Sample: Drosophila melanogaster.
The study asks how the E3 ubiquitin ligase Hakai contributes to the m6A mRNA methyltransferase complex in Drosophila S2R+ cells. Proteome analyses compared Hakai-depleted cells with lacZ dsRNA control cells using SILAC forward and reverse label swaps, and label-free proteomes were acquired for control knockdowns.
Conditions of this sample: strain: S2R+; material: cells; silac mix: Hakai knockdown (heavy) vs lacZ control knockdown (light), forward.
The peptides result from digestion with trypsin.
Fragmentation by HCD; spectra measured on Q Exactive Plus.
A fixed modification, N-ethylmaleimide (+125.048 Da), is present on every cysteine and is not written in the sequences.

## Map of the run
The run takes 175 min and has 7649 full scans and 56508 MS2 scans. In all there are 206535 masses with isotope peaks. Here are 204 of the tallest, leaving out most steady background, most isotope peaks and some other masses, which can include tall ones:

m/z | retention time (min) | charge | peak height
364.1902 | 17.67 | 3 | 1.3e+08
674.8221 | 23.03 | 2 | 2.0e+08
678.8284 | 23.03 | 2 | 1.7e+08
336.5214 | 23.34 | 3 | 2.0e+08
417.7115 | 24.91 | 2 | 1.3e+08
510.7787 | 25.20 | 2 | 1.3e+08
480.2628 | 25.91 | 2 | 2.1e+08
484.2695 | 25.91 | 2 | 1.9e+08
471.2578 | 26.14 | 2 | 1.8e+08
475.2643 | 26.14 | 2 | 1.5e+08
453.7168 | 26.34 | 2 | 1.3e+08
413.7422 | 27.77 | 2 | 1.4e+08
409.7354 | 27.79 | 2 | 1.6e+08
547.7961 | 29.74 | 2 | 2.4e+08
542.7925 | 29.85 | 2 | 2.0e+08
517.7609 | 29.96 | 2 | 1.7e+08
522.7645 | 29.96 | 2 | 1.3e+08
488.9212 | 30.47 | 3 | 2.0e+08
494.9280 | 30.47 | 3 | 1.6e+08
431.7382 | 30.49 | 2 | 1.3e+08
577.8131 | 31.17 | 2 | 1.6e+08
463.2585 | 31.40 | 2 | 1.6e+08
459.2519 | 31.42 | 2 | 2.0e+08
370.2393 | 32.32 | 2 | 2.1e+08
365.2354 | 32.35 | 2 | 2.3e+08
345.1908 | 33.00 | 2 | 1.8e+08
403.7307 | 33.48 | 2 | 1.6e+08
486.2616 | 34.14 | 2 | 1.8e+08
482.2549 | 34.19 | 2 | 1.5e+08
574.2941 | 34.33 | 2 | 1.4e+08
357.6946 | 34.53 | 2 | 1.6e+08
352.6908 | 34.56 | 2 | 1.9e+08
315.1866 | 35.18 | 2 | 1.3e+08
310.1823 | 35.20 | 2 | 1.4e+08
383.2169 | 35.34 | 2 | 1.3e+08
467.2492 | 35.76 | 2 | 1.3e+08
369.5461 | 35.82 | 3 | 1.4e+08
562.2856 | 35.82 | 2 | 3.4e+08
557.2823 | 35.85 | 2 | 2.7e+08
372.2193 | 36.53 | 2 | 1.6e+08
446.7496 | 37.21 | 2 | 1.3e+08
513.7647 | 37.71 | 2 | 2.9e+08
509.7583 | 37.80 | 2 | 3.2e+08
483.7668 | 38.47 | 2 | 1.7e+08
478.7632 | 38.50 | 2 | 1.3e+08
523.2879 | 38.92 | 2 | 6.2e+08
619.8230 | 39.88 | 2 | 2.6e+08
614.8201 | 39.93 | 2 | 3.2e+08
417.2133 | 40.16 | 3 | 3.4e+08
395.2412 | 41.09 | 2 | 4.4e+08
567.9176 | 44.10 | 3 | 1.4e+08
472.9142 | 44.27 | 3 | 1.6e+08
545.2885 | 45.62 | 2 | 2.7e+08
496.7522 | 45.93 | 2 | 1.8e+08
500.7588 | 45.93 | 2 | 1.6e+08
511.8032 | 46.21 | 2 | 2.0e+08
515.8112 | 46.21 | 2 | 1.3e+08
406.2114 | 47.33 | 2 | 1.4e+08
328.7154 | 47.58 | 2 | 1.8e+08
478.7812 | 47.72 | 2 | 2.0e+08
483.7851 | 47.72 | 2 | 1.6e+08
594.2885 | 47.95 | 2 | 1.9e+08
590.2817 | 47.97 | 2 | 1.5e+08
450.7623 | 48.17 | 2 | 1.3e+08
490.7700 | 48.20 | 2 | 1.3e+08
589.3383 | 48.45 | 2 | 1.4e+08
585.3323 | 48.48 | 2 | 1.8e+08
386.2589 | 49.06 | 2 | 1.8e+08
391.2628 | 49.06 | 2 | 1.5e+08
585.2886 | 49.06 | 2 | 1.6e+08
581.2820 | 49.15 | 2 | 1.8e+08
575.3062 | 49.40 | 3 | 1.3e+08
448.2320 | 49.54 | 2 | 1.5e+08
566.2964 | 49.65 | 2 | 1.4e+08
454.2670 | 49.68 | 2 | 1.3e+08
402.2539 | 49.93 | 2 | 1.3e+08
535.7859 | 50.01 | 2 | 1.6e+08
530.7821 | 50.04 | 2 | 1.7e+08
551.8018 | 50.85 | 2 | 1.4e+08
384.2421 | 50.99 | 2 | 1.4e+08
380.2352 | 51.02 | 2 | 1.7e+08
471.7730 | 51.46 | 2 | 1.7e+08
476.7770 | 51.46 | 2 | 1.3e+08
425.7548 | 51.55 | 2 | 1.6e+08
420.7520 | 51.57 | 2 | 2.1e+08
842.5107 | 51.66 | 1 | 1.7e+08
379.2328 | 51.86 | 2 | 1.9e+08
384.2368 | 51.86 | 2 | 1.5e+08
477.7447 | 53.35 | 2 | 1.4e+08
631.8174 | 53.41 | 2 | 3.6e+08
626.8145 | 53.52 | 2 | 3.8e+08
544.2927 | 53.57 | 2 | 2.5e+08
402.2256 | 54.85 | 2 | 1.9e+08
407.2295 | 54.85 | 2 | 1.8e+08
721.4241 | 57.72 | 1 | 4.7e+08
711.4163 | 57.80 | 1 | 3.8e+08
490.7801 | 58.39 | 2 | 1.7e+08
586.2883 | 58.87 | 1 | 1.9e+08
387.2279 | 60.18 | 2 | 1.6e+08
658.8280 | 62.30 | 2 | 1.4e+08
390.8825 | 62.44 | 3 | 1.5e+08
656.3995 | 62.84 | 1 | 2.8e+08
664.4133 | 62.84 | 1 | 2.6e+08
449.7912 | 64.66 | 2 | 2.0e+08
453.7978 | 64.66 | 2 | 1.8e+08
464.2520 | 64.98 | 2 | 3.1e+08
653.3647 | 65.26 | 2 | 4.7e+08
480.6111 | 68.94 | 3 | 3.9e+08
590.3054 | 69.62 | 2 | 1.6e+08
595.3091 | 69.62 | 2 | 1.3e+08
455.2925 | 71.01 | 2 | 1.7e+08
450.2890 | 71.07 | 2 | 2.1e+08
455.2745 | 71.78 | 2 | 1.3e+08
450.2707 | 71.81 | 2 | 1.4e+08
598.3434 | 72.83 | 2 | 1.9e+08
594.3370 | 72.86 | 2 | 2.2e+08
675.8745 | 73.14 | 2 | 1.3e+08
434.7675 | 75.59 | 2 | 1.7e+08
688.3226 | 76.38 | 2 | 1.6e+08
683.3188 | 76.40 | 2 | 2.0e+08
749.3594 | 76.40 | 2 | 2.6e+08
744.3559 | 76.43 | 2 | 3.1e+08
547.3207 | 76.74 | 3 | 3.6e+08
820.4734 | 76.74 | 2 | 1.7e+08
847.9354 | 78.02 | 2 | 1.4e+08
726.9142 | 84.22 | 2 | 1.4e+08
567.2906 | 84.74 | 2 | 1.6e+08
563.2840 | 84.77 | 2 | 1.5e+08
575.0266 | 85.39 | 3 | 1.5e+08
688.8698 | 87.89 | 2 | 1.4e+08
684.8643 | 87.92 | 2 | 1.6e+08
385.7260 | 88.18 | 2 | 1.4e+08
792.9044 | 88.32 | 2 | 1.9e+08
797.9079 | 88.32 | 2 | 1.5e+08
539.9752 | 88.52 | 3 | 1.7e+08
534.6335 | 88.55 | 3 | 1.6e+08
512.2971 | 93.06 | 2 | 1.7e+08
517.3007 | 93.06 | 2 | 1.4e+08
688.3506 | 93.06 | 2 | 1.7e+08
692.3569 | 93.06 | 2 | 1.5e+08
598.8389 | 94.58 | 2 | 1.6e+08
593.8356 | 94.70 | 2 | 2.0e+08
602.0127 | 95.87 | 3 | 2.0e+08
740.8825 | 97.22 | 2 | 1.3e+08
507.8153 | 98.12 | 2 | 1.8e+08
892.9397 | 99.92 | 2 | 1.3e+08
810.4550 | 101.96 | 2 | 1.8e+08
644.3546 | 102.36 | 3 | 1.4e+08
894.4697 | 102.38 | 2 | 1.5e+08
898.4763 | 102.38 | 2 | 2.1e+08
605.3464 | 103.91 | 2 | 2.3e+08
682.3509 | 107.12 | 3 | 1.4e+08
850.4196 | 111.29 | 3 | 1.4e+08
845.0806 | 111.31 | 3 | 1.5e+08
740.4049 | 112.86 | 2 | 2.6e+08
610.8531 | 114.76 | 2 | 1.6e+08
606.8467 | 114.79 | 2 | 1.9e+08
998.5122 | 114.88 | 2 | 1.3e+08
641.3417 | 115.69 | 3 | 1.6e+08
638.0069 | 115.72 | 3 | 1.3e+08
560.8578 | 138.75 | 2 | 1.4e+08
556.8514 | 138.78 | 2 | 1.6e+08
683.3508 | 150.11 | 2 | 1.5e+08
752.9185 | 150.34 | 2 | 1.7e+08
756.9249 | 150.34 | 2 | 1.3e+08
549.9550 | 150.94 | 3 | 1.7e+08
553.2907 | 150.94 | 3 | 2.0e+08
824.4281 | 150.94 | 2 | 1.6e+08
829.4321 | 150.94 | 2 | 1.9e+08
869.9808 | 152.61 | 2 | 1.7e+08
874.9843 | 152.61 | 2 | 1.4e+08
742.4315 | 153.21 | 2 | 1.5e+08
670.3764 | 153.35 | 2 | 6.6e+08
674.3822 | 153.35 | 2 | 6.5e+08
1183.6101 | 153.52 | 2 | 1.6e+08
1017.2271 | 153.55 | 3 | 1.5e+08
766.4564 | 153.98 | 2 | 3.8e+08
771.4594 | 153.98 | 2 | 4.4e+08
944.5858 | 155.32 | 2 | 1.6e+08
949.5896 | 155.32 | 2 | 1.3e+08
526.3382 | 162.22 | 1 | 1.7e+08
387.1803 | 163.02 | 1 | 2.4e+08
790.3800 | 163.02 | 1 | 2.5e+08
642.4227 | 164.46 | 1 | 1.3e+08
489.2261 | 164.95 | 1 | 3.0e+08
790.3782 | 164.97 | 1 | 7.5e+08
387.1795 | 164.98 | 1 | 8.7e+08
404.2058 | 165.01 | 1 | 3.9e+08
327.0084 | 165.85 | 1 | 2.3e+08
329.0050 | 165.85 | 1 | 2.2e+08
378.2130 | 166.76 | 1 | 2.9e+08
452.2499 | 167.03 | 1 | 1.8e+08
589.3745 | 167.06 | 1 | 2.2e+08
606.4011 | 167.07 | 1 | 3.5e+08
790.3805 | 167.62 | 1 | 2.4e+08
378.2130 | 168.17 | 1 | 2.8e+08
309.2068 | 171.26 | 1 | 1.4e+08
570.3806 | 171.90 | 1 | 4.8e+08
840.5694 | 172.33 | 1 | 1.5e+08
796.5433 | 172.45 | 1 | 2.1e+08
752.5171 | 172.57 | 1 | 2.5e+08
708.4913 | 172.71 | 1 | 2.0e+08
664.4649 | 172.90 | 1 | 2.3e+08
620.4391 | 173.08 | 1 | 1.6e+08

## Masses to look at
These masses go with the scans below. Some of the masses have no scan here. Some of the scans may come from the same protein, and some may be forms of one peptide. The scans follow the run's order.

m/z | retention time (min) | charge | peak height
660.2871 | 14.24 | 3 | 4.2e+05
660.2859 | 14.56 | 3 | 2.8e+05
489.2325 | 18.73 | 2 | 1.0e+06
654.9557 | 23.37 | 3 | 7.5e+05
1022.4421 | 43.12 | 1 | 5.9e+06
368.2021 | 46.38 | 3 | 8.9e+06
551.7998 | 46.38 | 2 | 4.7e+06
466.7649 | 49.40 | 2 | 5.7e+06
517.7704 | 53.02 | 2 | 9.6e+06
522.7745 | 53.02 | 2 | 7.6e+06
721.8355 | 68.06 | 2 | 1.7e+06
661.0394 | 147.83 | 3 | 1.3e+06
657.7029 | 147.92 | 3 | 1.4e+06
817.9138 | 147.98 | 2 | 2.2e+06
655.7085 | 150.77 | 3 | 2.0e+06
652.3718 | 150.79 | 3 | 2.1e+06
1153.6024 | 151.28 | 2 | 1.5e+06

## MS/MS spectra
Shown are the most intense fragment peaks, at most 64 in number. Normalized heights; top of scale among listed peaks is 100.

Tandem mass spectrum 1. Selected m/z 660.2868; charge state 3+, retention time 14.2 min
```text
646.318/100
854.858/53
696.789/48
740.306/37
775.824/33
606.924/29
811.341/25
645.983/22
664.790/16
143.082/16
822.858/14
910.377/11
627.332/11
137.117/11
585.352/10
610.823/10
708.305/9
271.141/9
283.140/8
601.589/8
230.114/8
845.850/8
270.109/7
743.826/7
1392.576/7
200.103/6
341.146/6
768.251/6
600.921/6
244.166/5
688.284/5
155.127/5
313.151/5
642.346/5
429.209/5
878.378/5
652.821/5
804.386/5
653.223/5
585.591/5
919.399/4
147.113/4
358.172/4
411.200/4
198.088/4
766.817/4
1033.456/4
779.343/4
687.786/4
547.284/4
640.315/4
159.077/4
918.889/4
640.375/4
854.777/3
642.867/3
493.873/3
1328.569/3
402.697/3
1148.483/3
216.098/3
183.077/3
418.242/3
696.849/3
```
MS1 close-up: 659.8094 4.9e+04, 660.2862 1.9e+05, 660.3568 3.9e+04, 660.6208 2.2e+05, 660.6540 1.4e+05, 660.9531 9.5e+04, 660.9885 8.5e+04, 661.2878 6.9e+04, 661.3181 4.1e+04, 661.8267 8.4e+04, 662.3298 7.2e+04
Assignments: y1 147.113, y3 418.242, y4 547.284, y6 804.386, y6(2+) 402.697, y8 1033.456, y9 1148.483, y11 1392.576, y11(2+) 696.789, y12(2+) 740.306, y13(2+) 775.824, y14(2+) 811.341, y15(2+) 854.858, y16(2+) 918.889, b2 143.082, b3 271.141, b4 358.172, b5 429.209, y11-CH4SO 1328.569, y11-CH4SO(2+) 664.790, y11-H2O(2+) 687.786, y12-CH4SO(2+) 708.305, y13-CH4SO(2+) 743.826, y13-H2O(2+) 766.817, y14-CH4SO(2+) 779.343, y15-CH4SO(2+) 822.858, y15-H2O(2+) 845.850, y16-NH3(2+) 910.377, b4-NH3 341.146, b5-H2O 411.200, SA internal 159.077, QS-H2O internal 198.088, AQ internal 200.103, QS internal 216.098, SAA internal 230.114, y11-H2O(2+) M+1 688.284
Shortlist: {"AAQSAASPM(ox)DNDQEERDK": "99%"}
Protein: Caseinolytic protease chaperone subunit, isoform C (ClpX, A0A0B4LID7)

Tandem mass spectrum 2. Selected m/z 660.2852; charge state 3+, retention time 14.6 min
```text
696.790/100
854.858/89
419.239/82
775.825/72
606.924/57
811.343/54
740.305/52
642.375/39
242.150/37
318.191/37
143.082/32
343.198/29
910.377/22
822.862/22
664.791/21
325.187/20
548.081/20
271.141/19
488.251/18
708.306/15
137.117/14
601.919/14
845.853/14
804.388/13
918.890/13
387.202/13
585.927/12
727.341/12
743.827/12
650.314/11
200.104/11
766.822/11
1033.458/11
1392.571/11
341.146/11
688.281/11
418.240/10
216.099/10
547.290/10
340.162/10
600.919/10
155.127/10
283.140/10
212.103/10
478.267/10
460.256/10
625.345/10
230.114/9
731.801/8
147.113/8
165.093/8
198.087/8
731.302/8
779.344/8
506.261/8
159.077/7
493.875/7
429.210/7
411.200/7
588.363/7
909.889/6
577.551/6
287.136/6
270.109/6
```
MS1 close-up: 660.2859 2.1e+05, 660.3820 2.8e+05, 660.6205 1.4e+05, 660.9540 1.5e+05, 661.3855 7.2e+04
Same precursor as scan 1 and at about the same time. Shared peaks include that scan's y8, y11, y11(2+), y12(2+), y13(2+), y14(2+), y15(2+) and y16(2+).
Assignments: y1 147.113, y3 418.240, y4 547.290, y6 804.388, y8 1033.458, y11 1392.571, y11(2+) 696.790, y12(2+) 740.305, y13(2+) 775.825, y14(2+) 811.343, y15(2+) 854.858, y16(2+) 918.890, b2 143.082, b3 271.141, b5 429.210, y11-CH4SO(2+) 664.791, y11-NH3(2+) 688.281, y12-CH4SO(2+) 708.306, y12-H2O(2+) 731.302, y13-CH4SO(2+) 743.827, y13-H2O(2+) 766.822, y14-CH4SO(2+) 779.344, y15-CH4SO(2+) 822.862, y15-H2O(2+) 845.853, y16-H2O(2+) 909.889, y16-NH3(2+) 910.377, b4-H2O 340.162, b4-NH3 341.146, b5-H2O 411.200, SA internal 159.077, QS-H2O internal 198.087, AQ internal 200.104, SAA-H2O internal 212.103, QS internal 216.099, SAA internal 230.114, AQS internal 287.136, y12-H2O(2+) M+1 731.801
Shortlist: {"AAQSAASPM(ox)DNDQEERDK": "99%"}
Protein: Caseinolytic protease chaperone subunit, isoform C (ClpX, A0A0B4LID7)

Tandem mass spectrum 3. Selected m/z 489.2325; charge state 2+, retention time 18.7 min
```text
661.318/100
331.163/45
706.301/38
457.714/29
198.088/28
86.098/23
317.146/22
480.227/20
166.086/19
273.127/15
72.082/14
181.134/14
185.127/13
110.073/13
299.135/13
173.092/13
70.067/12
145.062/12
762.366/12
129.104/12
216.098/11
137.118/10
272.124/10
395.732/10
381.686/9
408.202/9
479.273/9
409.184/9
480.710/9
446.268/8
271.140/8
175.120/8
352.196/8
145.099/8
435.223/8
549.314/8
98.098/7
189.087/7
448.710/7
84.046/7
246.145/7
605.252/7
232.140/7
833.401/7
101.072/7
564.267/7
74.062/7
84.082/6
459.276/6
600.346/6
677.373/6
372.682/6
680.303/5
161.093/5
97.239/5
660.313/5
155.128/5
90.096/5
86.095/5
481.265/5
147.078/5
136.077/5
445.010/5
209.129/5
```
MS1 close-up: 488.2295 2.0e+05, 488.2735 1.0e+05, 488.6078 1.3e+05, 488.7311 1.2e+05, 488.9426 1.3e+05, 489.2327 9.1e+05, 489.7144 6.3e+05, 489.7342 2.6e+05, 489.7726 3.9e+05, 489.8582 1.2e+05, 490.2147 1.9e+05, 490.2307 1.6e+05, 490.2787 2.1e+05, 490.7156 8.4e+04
Assignments: y1 185.127, y3 435.223, y4 564.267, y5 661.318, y5(2+) 331.163, y6 762.366, y6(2+) 381.686, y7 833.401, b2 145.062, b3 216.098, b4 317.146, b7 706.301, y6-H2O(2+) 372.682, y7-H2O(2+) 408.202, b3-H2O 198.088, b4-H2O 299.135, precursor-H2O(2+) 480.227, AT-CO internal 145.099, AT internal 173.092, imm P 70.067, imm E-H2O 84.046, imm Y 136.077
Shortlist: {"GSATPEYSR(+10)": "99%"}
Protein: Caseinolytic protease chaperone subunit, isoform C (ClpX, A0A0B4LID7)

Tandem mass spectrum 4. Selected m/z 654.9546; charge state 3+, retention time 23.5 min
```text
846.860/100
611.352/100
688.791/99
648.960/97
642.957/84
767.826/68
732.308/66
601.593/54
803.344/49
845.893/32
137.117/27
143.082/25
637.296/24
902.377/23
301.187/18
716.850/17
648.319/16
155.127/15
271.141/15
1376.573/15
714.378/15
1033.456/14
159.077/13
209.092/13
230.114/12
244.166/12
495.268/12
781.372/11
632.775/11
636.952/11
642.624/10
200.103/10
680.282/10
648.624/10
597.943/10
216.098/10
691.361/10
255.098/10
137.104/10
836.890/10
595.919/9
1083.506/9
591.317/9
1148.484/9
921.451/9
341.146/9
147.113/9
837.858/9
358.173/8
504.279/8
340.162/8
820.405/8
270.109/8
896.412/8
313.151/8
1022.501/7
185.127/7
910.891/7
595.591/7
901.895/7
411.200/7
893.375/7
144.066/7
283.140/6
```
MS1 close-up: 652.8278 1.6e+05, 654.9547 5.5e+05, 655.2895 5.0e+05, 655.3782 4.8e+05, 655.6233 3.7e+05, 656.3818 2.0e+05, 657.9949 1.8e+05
Against scan 2, the neutral mass is about 15.99 Da lighter. Recurring here: that scan's b2, b3, y1 and y8. Shifted by that mass, divided by the ion's charge: scan 2's y11 to 1376.573, y11(2+) to 688.791, y12(2+) to 732.308, y13(2+) to 767.826, y14(2+) to 803.344.
Assignments: y1 147.113, y8 1033.456, y9 1148.484, y11 1376.573, y11(2+) 688.791, y12(2+) 732.308, y13(2+) 767.826, y14(2+) 803.344, y15(2+) 846.860, y16(2+) 910.891, b2 143.082, b3 271.141, b4 358.173, y11-NH3(2+) 680.282, y15-H2O(2+) 837.858, b4-H2O 340.162, b4-NH3 341.146, b5-H2O 411.200, SA internal 159.077, AQ internal 200.103, QS internal 216.098, SAA internal 230.114
Shortlist: {"AAQSAASPMDNDQEERDK": "99%"}
Protein: Caseinolytic protease chaperone subunit, isoform C (ClpX, A0A0B4LID7)

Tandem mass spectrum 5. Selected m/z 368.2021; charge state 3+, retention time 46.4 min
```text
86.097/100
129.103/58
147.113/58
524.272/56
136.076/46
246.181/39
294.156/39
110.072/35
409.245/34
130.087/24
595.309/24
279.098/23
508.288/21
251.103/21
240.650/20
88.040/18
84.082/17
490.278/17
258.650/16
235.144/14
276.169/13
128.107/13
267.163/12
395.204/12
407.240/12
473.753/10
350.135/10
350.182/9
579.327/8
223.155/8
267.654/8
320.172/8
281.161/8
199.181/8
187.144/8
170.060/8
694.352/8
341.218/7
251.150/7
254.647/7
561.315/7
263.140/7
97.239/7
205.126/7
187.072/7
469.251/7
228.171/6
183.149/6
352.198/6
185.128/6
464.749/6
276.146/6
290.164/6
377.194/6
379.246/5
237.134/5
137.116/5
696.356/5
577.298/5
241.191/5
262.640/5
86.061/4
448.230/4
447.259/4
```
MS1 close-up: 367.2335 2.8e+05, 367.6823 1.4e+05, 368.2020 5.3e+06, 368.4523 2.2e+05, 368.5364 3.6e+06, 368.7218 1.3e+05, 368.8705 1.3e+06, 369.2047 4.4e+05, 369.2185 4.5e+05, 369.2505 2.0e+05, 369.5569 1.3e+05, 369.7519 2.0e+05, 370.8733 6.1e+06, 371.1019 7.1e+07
Assignments: y1 147.113, y2 246.181, y3 409.245, y3(2+) 205.126, y4 524.272, y4(2+) 262.640, y5 595.309, y6 696.356, y8(2+) 473.753, b3 294.156, b4 407.240, b5 508.288, b5(2+) 254.647, b6 579.327, b6(2+) 290.164, b7 694.352, y1-NH3 130.087, y2-H2O 228.171, y5-H2O 577.298, y8-H2O(2+) 464.749, b3-H2O 276.146, b5-H2O 490.278, b6-H2O 561.315, b6-H2O(2+) 281.161, a2 129.103, a4 379.246, AD internal 187.072, HI-CO internal 223.155, YV-CO internal 235.144, VH internal 237.134, DY-CO internal 251.103, HI internal 251.150, YV internal 263.140, DY internal 279.098, ADY internal 350.135, HIT internal 352.198, imm K-NH3 84.082, imm L/I 86.097, imm D 88.040, imm H 110.072, imm Y 136.076
Shortlist: {"GVHITADYVK": "99%"}
Protein: Caseinolytic protease chaperone subunit, isoform C (ClpX, A0A0B4LID7)

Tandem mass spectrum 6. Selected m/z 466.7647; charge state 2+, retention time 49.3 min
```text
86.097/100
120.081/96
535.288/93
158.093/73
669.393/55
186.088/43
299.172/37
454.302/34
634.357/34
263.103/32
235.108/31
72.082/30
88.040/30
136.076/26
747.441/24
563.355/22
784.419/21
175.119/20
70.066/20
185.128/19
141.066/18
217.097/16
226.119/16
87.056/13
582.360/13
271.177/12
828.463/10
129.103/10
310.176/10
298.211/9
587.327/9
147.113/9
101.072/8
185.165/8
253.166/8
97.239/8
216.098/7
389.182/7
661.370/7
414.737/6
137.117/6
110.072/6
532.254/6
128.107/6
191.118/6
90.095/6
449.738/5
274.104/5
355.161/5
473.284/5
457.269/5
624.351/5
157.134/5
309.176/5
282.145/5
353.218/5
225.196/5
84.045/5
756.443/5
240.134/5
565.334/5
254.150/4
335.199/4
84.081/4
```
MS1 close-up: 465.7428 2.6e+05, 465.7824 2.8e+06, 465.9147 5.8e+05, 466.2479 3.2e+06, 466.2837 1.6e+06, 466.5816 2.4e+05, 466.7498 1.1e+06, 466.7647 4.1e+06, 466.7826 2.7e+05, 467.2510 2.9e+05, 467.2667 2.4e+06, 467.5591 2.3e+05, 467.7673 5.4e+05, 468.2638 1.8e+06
Assignments: y1 147.113, y2 310.176, y4 535.288, y5 634.357, y6 747.441, b2 186.088, b3 299.172, y1-H2O 129.103, b3-NH3 282.145, a1 87.056, a2 158.093, a3 271.177, AL-CO internal 157.134, AL internal 185.128, PQ internal 226.119, PQY internal 389.182, imm P 70.066, imm V 72.082, imm Q-NH3 84.045, imm K-NH3 84.081, imm L/I 86.097, imm Q 101.072, imm Y 136.076
Shortlist: {"NALVPQYK": "98%"}
Protein: Caseinolytic protease chaperone subunit, isoform C (ClpX, A0A0B4LID7)

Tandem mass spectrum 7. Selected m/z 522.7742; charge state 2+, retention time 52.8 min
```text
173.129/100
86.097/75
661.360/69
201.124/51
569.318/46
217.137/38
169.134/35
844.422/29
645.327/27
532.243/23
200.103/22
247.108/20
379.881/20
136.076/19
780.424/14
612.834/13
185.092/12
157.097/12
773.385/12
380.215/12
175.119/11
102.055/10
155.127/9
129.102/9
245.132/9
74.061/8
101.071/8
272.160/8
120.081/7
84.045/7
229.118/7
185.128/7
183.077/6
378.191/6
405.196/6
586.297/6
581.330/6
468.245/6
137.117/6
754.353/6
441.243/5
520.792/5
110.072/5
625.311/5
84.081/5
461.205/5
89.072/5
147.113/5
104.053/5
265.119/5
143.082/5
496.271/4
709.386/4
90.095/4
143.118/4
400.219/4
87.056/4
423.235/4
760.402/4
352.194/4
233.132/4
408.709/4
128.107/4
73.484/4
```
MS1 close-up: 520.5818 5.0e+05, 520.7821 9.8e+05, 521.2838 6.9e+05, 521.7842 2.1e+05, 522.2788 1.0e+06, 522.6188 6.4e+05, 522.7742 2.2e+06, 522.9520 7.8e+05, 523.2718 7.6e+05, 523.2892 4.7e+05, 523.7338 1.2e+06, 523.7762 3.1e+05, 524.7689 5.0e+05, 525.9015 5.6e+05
Assignments: y1 185.128, y3 461.205, y4 532.243, y5 645.327, y6 773.385, y7 844.422, b2 201.124, b3 272.160, b4 400.219, y4-CH4SO 468.245, y5-CH4SO 581.330, y6-CH4SO 709.386, y6-H2O(2+) 378.191, y7-CH4SO 780.424, a2 173.129, imm E-H2O 84.045, imm L/I 86.097, imm Q 101.071, imm E 102.055, imm M 104.053
Shortlist: {"SIAQLAM(ox)ER(+10)": "99%"}
Protein: Caseinolytic protease chaperone subunit, isoform C (ClpX, A0A0B4LID7)

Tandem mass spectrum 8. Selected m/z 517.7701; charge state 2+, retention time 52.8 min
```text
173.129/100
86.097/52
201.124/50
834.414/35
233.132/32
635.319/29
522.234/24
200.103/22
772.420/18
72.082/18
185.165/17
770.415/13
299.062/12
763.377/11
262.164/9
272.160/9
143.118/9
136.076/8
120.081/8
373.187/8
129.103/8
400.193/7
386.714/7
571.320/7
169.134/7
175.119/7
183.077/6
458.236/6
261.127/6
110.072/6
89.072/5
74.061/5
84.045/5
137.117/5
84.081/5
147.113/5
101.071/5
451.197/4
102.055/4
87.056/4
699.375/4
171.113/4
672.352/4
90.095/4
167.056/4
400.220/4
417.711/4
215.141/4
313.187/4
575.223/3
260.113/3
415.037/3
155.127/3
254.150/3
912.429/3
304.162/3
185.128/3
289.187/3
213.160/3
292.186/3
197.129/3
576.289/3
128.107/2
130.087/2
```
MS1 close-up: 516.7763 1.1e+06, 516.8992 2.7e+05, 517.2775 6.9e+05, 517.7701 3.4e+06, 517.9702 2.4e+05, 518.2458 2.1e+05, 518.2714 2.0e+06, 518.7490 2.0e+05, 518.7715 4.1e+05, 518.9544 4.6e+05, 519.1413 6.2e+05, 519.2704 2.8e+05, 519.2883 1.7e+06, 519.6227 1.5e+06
Relative to scan 7, the neutral mass is about 10.01 Da lighter. The peaks in common include scan 7's b2, b3 and b4. Moved by the same mass: scan 7's y1 to 175.119, y3 to 451.197, y4 to 522.234, y5 to 635.319, y6 to 763.377.
Assignments: y1 175.119, y2 304.162, y3 451.197, y4 522.234, y5 635.319, y6 763.377, y7 834.414, y7(2+) 417.711, b2 201.124, b3 272.160, b4 400.220, y4-CH4SO 458.236, y5-CH4SO 571.320, y6-CH4SO 699.375, y6-H2O(2+) 373.187, y7-CH4SO 770.415, b3-H2O 254.150, a2 173.129, IA internal 185.128, AQ internal 200.103, IAQ internal 313.187, imm E-H2O 84.045, imm L/I 86.097, imm Q 101.071, imm E 102.055
Shortlist: {"SIAQLAM(ox)ER": "99%"}
Protein: Caseinolytic protease chaperone subunit, isoform C (ClpX, A0A0B4LID7)

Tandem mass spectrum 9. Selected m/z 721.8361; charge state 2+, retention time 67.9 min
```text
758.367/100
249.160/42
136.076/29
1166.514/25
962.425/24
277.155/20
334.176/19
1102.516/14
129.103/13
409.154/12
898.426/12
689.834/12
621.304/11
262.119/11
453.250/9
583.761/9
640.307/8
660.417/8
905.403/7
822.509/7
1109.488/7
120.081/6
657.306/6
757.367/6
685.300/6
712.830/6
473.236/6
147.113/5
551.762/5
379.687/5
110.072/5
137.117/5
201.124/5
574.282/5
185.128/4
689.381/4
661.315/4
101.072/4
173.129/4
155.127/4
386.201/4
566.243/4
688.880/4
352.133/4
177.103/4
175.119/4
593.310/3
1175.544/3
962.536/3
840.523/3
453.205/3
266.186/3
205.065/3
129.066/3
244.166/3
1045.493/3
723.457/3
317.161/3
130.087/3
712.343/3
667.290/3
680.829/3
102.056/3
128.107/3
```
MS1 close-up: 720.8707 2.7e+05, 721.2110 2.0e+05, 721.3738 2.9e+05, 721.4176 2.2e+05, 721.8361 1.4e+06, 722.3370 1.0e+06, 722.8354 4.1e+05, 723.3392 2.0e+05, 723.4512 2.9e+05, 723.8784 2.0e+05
Assignments: y1 185.128, y4 386.201, y5 473.236, y6 574.282, y7 661.315, y8 758.367, y8(2+) 379.687, y9 905.403, y9(2+) 453.205, y10 962.425, y11 1109.488, y12 1166.514, y12(2+) 583.761, y13(2+) 640.307, b2 277.155, b3 334.176, b6 685.300, y10-CH4SO 898.426, y11-CH4SO 1045.493, y12-CH4SO 1102.516, y12-CH4SO(2+) 551.762, b6-CH4SO 621.304, b6-H2O 667.290, a2 249.160, a6 657.306, precursor-CH4SO(2+) 689.834, precursor-H2O(2+) 712.830, GM(ox) internal 205.065, GFG internal 262.119, FGM(ox) internal 352.133, GFGM(ox) internal 409.154, imm F 120.081, imm Y 136.076
Shortlist: {"YLGFGM(ox)PSTSGSGR(+10)": "99%"}
Protein: Caseinolytic protease chaperone subunit, isoform C (ClpX, A0A0B4LID7)

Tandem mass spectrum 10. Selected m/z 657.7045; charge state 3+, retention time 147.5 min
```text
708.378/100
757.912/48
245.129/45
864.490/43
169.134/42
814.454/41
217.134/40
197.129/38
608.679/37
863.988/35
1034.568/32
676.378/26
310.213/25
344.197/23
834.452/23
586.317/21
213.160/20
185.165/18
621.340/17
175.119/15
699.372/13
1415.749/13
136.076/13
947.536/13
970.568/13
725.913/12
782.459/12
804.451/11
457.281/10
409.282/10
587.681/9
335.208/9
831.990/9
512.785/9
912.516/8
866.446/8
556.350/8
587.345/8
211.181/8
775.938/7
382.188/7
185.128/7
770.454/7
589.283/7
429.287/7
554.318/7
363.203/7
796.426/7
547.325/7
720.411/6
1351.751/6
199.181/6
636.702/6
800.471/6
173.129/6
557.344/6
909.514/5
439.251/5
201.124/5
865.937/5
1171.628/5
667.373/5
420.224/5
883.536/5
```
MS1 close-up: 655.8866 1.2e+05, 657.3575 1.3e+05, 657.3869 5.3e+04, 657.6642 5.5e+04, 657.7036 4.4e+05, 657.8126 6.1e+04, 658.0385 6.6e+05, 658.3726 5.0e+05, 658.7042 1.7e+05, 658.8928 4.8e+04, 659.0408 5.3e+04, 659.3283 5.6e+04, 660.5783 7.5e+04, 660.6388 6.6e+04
Assignments: y1 175.119, y5 621.340, y6 720.411, y7 834.452, y8 947.536, y9 1034.568, y10 1171.628, y10(2+) 586.317, y12 1415.749, y12(2+) 708.378, y13(2+) 757.912, y14(2+) 814.454, y15(2+) 863.988, y16(2+) 912.516, y16(3+) 608.679, b2 245.129, b3 344.197, b4 457.281, b5 556.350, b7 800.471, b9(2+) 512.785, y5-CH4SO 557.344, y7-CH4SO 770.454, y8-CH4SO 883.536, y9-CH4SO 970.568, y10-CH4SO(2+) 554.318, y12-CH4SO 1351.751, y12-CH4SO(2+) 676.378, y12-H2O(2+) 699.372, y13-CH4SO(2+) 725.913, y15-CH4SO(2+) 831.990, b7-H2O 782.459, b12-NH3(2+) 667.373, a2 217.134, a4 429.287, PV-CO internal 169.134, SL-CO internal 173.129, VI-CO internal 185.165, PV internal 197.129, SL internal 201.124, VI internal 213.160, PVI internal 310.213, PFH internal 382.188, PVIV internal 409.282, y15(2+) M+1 864.490
Shortlist: {"FPVIVPFHSLNVSM(ox)LVR": "99%"}
Protein: Caseinolytic protease chaperone subunit, isoform C (ClpX, A0A0B4LID7)

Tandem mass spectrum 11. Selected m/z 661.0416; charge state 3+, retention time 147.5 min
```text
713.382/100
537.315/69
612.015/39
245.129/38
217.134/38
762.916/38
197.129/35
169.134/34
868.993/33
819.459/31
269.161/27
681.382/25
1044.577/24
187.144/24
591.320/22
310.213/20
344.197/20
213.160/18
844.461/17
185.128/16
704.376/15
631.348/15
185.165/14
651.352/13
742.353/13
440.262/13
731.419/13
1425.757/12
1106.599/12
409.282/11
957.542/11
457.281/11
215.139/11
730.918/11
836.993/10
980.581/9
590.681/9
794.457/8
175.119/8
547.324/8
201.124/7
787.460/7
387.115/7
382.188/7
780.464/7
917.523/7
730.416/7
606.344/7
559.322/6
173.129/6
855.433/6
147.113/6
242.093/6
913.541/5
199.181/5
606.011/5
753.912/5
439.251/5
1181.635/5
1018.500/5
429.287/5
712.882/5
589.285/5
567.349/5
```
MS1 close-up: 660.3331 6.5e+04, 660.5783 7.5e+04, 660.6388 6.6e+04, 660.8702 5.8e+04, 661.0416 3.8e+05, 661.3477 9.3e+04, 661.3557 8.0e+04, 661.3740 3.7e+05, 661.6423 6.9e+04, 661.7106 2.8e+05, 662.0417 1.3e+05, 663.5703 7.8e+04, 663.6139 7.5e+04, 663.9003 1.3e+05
Compared with scan 10, the neutral mass is about 10.01 Da heavier. Shared peaks include scan 10's b2, b3 and b4. Moved by the same mass: that scan's y1 to 185.128, y5 to 631.348, y6 to 730.416, y7 to 844.461, y8 to 957.542.
Assignments: y1 185.128, y5 631.348, y6 730.416, y7 844.461, y8 957.542, y9 1044.577, y10 1181.635, y10(2+) 591.320, y12 1425.757, y12(2+) 713.382, y13(2+) 762.916, y14(2+) 819.459, y15(2+) 868.993, y16(2+) 917.523, y16(3+) 612.015, b2 245.129, b3 344.197, b4 457.281, y5-CH4SO 567.349, y7-CH4SO 780.464, y9-CH4SO 980.581, y10-CH4SO(2+) 559.322, y12-CH4SO(2+) 681.382, y12-H2O(2+) 704.376, y13-CH4SO(2+) 730.918, y13-H2O(2+) 753.912, y14-CH4SO(2+) 787.460, y15-CH4SO(2+) 836.993, a2 217.134, a4 429.287, PV-CO internal 169.134, SL-CO internal 173.129, VI-CO internal 185.165, PV internal 197.129, SL internal 201.124, VI internal 213.160, PVI internal 310.213, PFH internal 382.188, PVIV internal 409.282, y13-CH4SO(2+) M+1 731.419
Shortlist: {"FPVIVPFHSLNVSM(ox)LVR(+10)": "99%"}
Protein: Caseinolytic protease chaperone subunit, isoform C (ClpX, A0A0B4LID7)

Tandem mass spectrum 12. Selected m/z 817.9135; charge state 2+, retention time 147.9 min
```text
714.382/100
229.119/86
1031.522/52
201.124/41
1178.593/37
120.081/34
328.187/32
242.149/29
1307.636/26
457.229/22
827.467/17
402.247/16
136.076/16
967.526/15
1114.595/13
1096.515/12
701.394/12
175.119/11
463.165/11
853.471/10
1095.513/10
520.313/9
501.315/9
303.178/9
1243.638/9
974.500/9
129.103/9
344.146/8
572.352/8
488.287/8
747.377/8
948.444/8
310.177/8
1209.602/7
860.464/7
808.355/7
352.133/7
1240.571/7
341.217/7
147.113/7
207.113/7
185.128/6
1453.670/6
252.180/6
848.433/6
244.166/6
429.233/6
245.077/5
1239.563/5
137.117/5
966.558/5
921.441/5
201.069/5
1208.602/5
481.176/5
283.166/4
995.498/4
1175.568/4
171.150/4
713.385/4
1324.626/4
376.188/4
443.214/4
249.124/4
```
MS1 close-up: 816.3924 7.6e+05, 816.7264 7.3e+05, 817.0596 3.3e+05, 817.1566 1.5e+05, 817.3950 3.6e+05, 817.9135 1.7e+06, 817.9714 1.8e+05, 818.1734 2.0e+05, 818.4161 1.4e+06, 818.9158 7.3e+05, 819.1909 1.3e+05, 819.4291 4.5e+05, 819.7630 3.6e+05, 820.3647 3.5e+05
Assignments: y1 185.128, y2 242.149, y3 341.217, y4 488.287, y6 714.382, y7 827.467, y8 974.500, y9 1031.522, y10 1178.593, y11 1307.636, b2 229.119, b3 328.187, b4 457.229, b7 808.355, b8 921.441, y9-CH4SO 967.526, y10-CH4SO 1114.595, y11-CH4SO 1243.638, b3-H2O 310.177, a2 201.124, a4 429.233, FGM(ox) internal 352.133, VEF internal 376.188, EFGM(ox) internal 481.176, imm F 120.081
Shortlist: {"DLVEFGM(ox)IPEFVGR(+10)": "99%"}
Protein: Caseinolytic protease chaperone subunit, isoform C (ClpX, A0A0B4LID7)

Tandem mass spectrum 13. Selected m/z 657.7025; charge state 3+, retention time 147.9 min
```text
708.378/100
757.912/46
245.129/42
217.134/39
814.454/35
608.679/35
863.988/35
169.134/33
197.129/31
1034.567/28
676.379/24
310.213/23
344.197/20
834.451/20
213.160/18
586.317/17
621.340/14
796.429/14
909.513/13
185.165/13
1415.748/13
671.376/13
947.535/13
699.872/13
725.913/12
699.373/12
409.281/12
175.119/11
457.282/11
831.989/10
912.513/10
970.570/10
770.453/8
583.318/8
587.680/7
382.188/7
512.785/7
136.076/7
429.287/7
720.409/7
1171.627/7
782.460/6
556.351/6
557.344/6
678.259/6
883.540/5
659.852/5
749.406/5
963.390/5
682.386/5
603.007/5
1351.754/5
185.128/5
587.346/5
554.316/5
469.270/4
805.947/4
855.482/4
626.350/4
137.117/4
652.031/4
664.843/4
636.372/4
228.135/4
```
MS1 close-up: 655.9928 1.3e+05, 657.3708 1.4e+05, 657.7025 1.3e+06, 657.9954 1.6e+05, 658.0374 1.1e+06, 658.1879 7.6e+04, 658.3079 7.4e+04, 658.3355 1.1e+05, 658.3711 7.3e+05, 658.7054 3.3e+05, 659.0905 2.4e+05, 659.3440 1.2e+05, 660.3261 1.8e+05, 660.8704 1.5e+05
Same precursor as scan 10 and at about the same time. Shared peaks include scan 10's y10(2+), y12, y12(2+), y13(2+), y14(2+), y15(2+), y16(2+) and y16(3+).
Assignments: y1 175.119, y5 621.340, y6 720.409, y7 834.451, y8 947.535, y9 1034.567, y10 1171.627, y10(2+) 586.317, y11(2+) 659.852, y12 1415.748, y12(2+) 708.378, y13(2+) 757.912, y14(2+) 814.454, y15(2+) 863.988, y16(2+) 912.513, y16(3+) 608.679, b2 245.129, b3 344.197, b4 457.282, b5 556.351, b8(2+) 469.270, b9(2+) 512.785, b11(2+) 626.350, y5-CH4SO 557.344, y7-CH4SO 770.453, y8-CH4SO 883.540, y9-CH4SO 970.570, y10-CH4SO(2+) 554.316, y12-CH4SO 1351.754, y12-CH4SO(2+) 676.379, y12-H2O(2+) 699.373, y13-CH4SO(2+) 725.913, y13-NH3(2+) 749.406, y14-NH3(2+) 805.947, y15-CH4SO(2+) 831.989, y15-NH3(2+) 855.482, b7-H2O 782.460, a2 217.134, a4 429.287, precursor-CH4SO(3+) 636.372, precursor-NH3(3+) 652.031, PV-CO internal 169.134, VI-CO internal 185.165, PV internal 197.129, VI internal 213.160, LN internal 228.135, PVI internal 310.213, PFH internal 382.188, PVIV internal 409.281, y12-H2O(2+) M+1 699.872
Shortlist: {"FPVIVPFHSLNVSM(ox)LVR": "99%"}
Protein: Caseinolytic protease chaperone subunit, isoform C (ClpX, A0A0B4LID7)

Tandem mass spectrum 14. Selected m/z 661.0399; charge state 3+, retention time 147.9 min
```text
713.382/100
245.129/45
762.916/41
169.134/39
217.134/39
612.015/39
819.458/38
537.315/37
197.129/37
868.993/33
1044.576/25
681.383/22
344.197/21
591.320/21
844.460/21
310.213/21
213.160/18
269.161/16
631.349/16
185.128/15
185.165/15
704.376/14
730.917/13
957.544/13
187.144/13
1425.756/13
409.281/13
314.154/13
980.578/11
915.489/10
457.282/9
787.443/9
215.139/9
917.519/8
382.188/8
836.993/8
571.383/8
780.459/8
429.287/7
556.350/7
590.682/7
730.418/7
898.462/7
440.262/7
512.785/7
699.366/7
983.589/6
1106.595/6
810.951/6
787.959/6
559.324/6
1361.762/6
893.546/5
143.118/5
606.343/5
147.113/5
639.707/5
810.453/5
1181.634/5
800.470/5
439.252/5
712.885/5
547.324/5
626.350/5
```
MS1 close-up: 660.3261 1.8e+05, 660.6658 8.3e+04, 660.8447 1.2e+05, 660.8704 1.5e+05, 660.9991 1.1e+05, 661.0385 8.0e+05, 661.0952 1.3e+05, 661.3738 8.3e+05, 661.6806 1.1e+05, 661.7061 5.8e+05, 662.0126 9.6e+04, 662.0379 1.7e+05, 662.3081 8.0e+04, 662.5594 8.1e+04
The same precursor as scan 11 and at about the same time. The peaks in common include that scan's y10(2+), y12, y12(2+), y13(2+), y14(2+), y15(2+), y16(2+) and y16(3+).
Assignments: y1 185.128, y5 631.349, y6 730.418, y7 844.460, y8 957.544, y9 1044.576, y10 1181.634, y10(2+) 591.320, y12 1425.756, y12(2+) 713.382, y13(2+) 762.916, y14(2+) 819.458, y15(2+) 868.993, y16(2+) 917.519, y16(3+) 612.015, b2 245.129, b3 344.197, b4 457.282, b5 556.350, b7 800.470, b9(2+) 512.785, b11(2+) 626.350, y7-CH4SO 780.459, y8-CH4SO 893.546, y9-CH4SO 980.578, y10-CH4SO(2+) 559.324, y12-CH4SO 1361.762, y12-CH4SO(2+) 681.383, y12-H2O(2+) 704.376, y13-CH4SO(2+) 730.917, y14-H2O(2+) 810.453, y14-NH3(2+) 810.951, y15-CH4SO(2+) 836.993, a2 217.134, a4 429.287, precursor-CH4SO(3+) 639.707, PV-CO internal 169.134, VI-CO internal 185.165, PV internal 197.129, VI internal 213.160, PVI internal 310.213, PFH internal 382.188, PVIV internal 409.281
Shortlist: {"FPVIVPFHSLNVSM(ox)LVR(+10)": "99%"}
Protein: Caseinolytic protease chaperone subunit, isoform C (ClpX, A0A0B4LID7)

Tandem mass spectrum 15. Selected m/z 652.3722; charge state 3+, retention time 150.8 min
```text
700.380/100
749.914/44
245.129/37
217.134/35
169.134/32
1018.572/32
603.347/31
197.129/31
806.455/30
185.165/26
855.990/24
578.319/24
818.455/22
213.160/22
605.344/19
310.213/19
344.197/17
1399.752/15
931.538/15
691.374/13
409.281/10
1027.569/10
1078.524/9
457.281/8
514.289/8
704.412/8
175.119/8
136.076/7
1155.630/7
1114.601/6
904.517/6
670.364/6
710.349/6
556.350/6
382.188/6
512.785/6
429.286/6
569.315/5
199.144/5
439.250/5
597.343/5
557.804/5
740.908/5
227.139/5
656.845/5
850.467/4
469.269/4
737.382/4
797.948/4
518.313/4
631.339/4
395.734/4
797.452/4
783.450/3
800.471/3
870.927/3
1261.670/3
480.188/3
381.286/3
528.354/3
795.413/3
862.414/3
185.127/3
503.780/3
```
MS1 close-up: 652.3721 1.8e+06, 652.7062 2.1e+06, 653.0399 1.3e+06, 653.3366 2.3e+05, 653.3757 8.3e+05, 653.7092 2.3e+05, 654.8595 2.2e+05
Against scan 13, the neutral mass is about 15.99 Da lighter. Recurring here: that scan's b2, b3, b4, b5, b8(2+), b9(2+) and y1. Shifted by that mass: scan 13's y5 to 605.344, y6 to 704.412, y7 to 818.455, y8 to 931.538, y9 to 1018.572.
Assignments: y1 175.119, y4 518.313, y5 605.344, y6 704.412, y7 818.455, y8 931.538, y9 1018.572, y10 1155.630, y10(2+) 578.319, y12 1399.752, y12(2+) 700.380, y13(2+) 749.914, y14(2+) 806.455, y15(2+) 855.990, y16(2+) 904.517, y16(3+) 603.347, b2 245.129, b3 344.197, b4 457.281, b5 556.350, b7 800.471, b8(2+) 469.269, b9(2+) 512.785, y10-H2O(2+) 569.315, y12-H2O(2+) 691.374, y13-H2O(2+) 740.908, y14-H2O(2+) 797.452, y14-NH3(2+) 797.948, b9-H2O(2+) 503.780, a2 217.134, a4 429.286, a5 528.354, PV-CO internal 169.134, VI-CO internal 185.165, PV internal 197.129, VI internal 213.160, PVI internal 310.213, PFH internal 382.188, PVIV internal 409.281
Shortlist: {"FPVIVPFHSLNVSMLVR": "99%"}
Protein: Caseinolytic protease chaperone subunit, isoform C (ClpX, A0A0B4LID7)

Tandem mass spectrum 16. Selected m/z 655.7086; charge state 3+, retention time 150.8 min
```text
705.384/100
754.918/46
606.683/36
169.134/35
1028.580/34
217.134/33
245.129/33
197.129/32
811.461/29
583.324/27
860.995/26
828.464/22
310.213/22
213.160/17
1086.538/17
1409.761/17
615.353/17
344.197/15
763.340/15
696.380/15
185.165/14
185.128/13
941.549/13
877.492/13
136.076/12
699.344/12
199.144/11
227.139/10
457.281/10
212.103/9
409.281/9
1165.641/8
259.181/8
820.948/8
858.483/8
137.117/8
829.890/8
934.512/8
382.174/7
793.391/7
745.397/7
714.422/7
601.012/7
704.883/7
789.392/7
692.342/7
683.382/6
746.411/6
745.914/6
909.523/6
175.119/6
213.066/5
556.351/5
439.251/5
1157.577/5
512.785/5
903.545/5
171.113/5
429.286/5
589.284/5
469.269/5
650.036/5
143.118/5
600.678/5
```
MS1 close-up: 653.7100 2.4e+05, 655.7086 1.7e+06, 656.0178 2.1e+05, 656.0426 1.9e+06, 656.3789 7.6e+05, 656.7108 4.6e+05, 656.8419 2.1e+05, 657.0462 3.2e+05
Relative to scan 15, the neutral mass is about 10.01 Da heavier. Shared peaks include scan 15's b2, b3, b4, b5, b8(2+) and b9(2+). Moved by the same mass: that scan's y1 to 185.128, y5 to 615.353, y6 to 714.422, y7 to 828.464, y8 to 941.549.
Assignments: y1 185.128, y3(2+) 199.144, y5 615.353, y6 714.422, y7 828.464, y8 941.549, y9 1028.580, y10 1165.641, y10(2+) 583.324, y12 1409.761, y12(2+) 705.384, y13(2+) 754.918, y14(2+) 811.461, y15(2+) 860.995, y16(2+) 909.523, y16(3+) 606.683, b2 245.129, b3 344.197, b4 457.281, b5 556.351, b8(2+) 469.269, b9(2+) 512.785, y12-H2O(2+) 696.380, y13-H2O(2+) 745.914, y13-NH3(2+) 746.411, a2 217.134, a4 429.286, precursor-NH3(3+) 650.036, PV-CO internal 169.134, VI-CO internal 185.165, PV internal 197.129, VI internal 213.160, PVI internal 310.213, PVIV internal 409.281
Shortlist: {"FPVIVPFHSLNVSMLVR(+10)": "99%"}
Protein: Caseinolytic protease chaperone subunit, isoform C (ClpX, A0A0B4LID7)

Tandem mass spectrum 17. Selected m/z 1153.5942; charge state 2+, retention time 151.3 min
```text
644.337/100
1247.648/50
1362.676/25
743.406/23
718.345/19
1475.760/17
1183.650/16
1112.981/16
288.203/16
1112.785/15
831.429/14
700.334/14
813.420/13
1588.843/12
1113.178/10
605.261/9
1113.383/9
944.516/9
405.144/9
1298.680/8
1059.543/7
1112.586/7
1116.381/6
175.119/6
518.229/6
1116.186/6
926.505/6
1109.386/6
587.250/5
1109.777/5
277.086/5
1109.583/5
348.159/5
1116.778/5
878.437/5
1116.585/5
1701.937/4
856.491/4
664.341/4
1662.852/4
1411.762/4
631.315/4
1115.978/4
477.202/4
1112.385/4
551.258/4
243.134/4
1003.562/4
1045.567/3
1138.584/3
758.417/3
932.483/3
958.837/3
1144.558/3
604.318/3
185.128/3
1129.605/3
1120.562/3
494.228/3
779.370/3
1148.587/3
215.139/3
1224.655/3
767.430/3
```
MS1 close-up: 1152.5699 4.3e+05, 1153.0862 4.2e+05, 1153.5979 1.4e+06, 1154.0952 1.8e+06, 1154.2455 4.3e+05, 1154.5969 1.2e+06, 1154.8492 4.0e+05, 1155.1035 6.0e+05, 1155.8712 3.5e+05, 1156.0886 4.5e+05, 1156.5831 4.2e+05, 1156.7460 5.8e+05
Assignments: y1 175.119, y2 288.203, y6 644.337, y7 743.406, y8 856.491, y9 1003.562, y11 1247.648, y12 1362.676, y13 1475.760, y14 1588.843, y15 1701.937, b3 348.159, b4 477.202, b5 605.261, b6 718.345, b7 831.429, b8 944.516, b9 1059.543, b14 1662.852, y11-CH4SO 1183.650, y12-CH4SO 1298.680, y13-CH4SO 1411.762, b5-H2O 587.250, b6-H2O 700.334, b7-CH4SO 767.430, b7-H2O 813.420, b8-H2O 926.505, b10-H2O 1138.584, M(ox)E internal 277.086, M(ox)EQ internal 405.144, IM(ox)EQ internal 518.229, PM(ox)FIV internal 604.318
Shortlist: {"SIM(ox)EQLLLDPM(ox)FIVPGSDIR": "99%"}
Protein: Caseinolytic protease chaperone subunit, isoform C (ClpX, A0A0B4LID7)

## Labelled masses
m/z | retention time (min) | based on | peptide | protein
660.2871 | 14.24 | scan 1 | AAQSAASPM(ox)DNDQEERDK | ClpX
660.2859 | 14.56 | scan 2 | AAQSAASPM(ox)DNDQEERDK | ClpX
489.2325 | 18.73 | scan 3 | GSATPEYSR(+10) | ClpX
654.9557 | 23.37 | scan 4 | AAQSAASPMDNDQEERDK | ClpX
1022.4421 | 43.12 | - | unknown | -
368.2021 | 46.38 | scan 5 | GVHITADYVK | ClpX
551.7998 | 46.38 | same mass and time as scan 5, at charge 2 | GVHITADYVK | ClpX
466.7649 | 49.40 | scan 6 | NALVPQYK | ClpX
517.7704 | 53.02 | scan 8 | SIAQLAM(ox)ER | ClpX
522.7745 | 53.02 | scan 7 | SIAQLAM(ox)ER(+10) | ClpX
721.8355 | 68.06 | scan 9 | YLGFGM(ox)PSTSGSGR(+10) | ClpX
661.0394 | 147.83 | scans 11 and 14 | FPVIVPFHSLNVSM(ox)LVR(+10) | ClpX
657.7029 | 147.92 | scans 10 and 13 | FPVIVPFHSLNVSM(ox)LVR | ClpX
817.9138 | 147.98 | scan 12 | DLVEFGM(ox)IPEFVGR(+10) | ClpX
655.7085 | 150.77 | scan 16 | FPVIVPFHSLNVSMLVR(+10) | ClpX
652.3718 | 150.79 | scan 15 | FPVIVPFHSLNVSMLVR | ClpX
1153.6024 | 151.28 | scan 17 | SIM(ox)EQLLLDPM(ox)FIVPGSDIR | ClpX

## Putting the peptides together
- Scans 1, 2, 3, 4, 5, 6, 7, 8, 9, 10, 11, 12, 13, 14, 15, 16 and 17: 9 peptides of Caseinolytic protease chaperone subunit, isoform C (ClpX, A0A0B4LID7). These scans cover residues 480-493, 495-512, 521-551, 558-565, 584-592 and 601-639 of its 679 residues.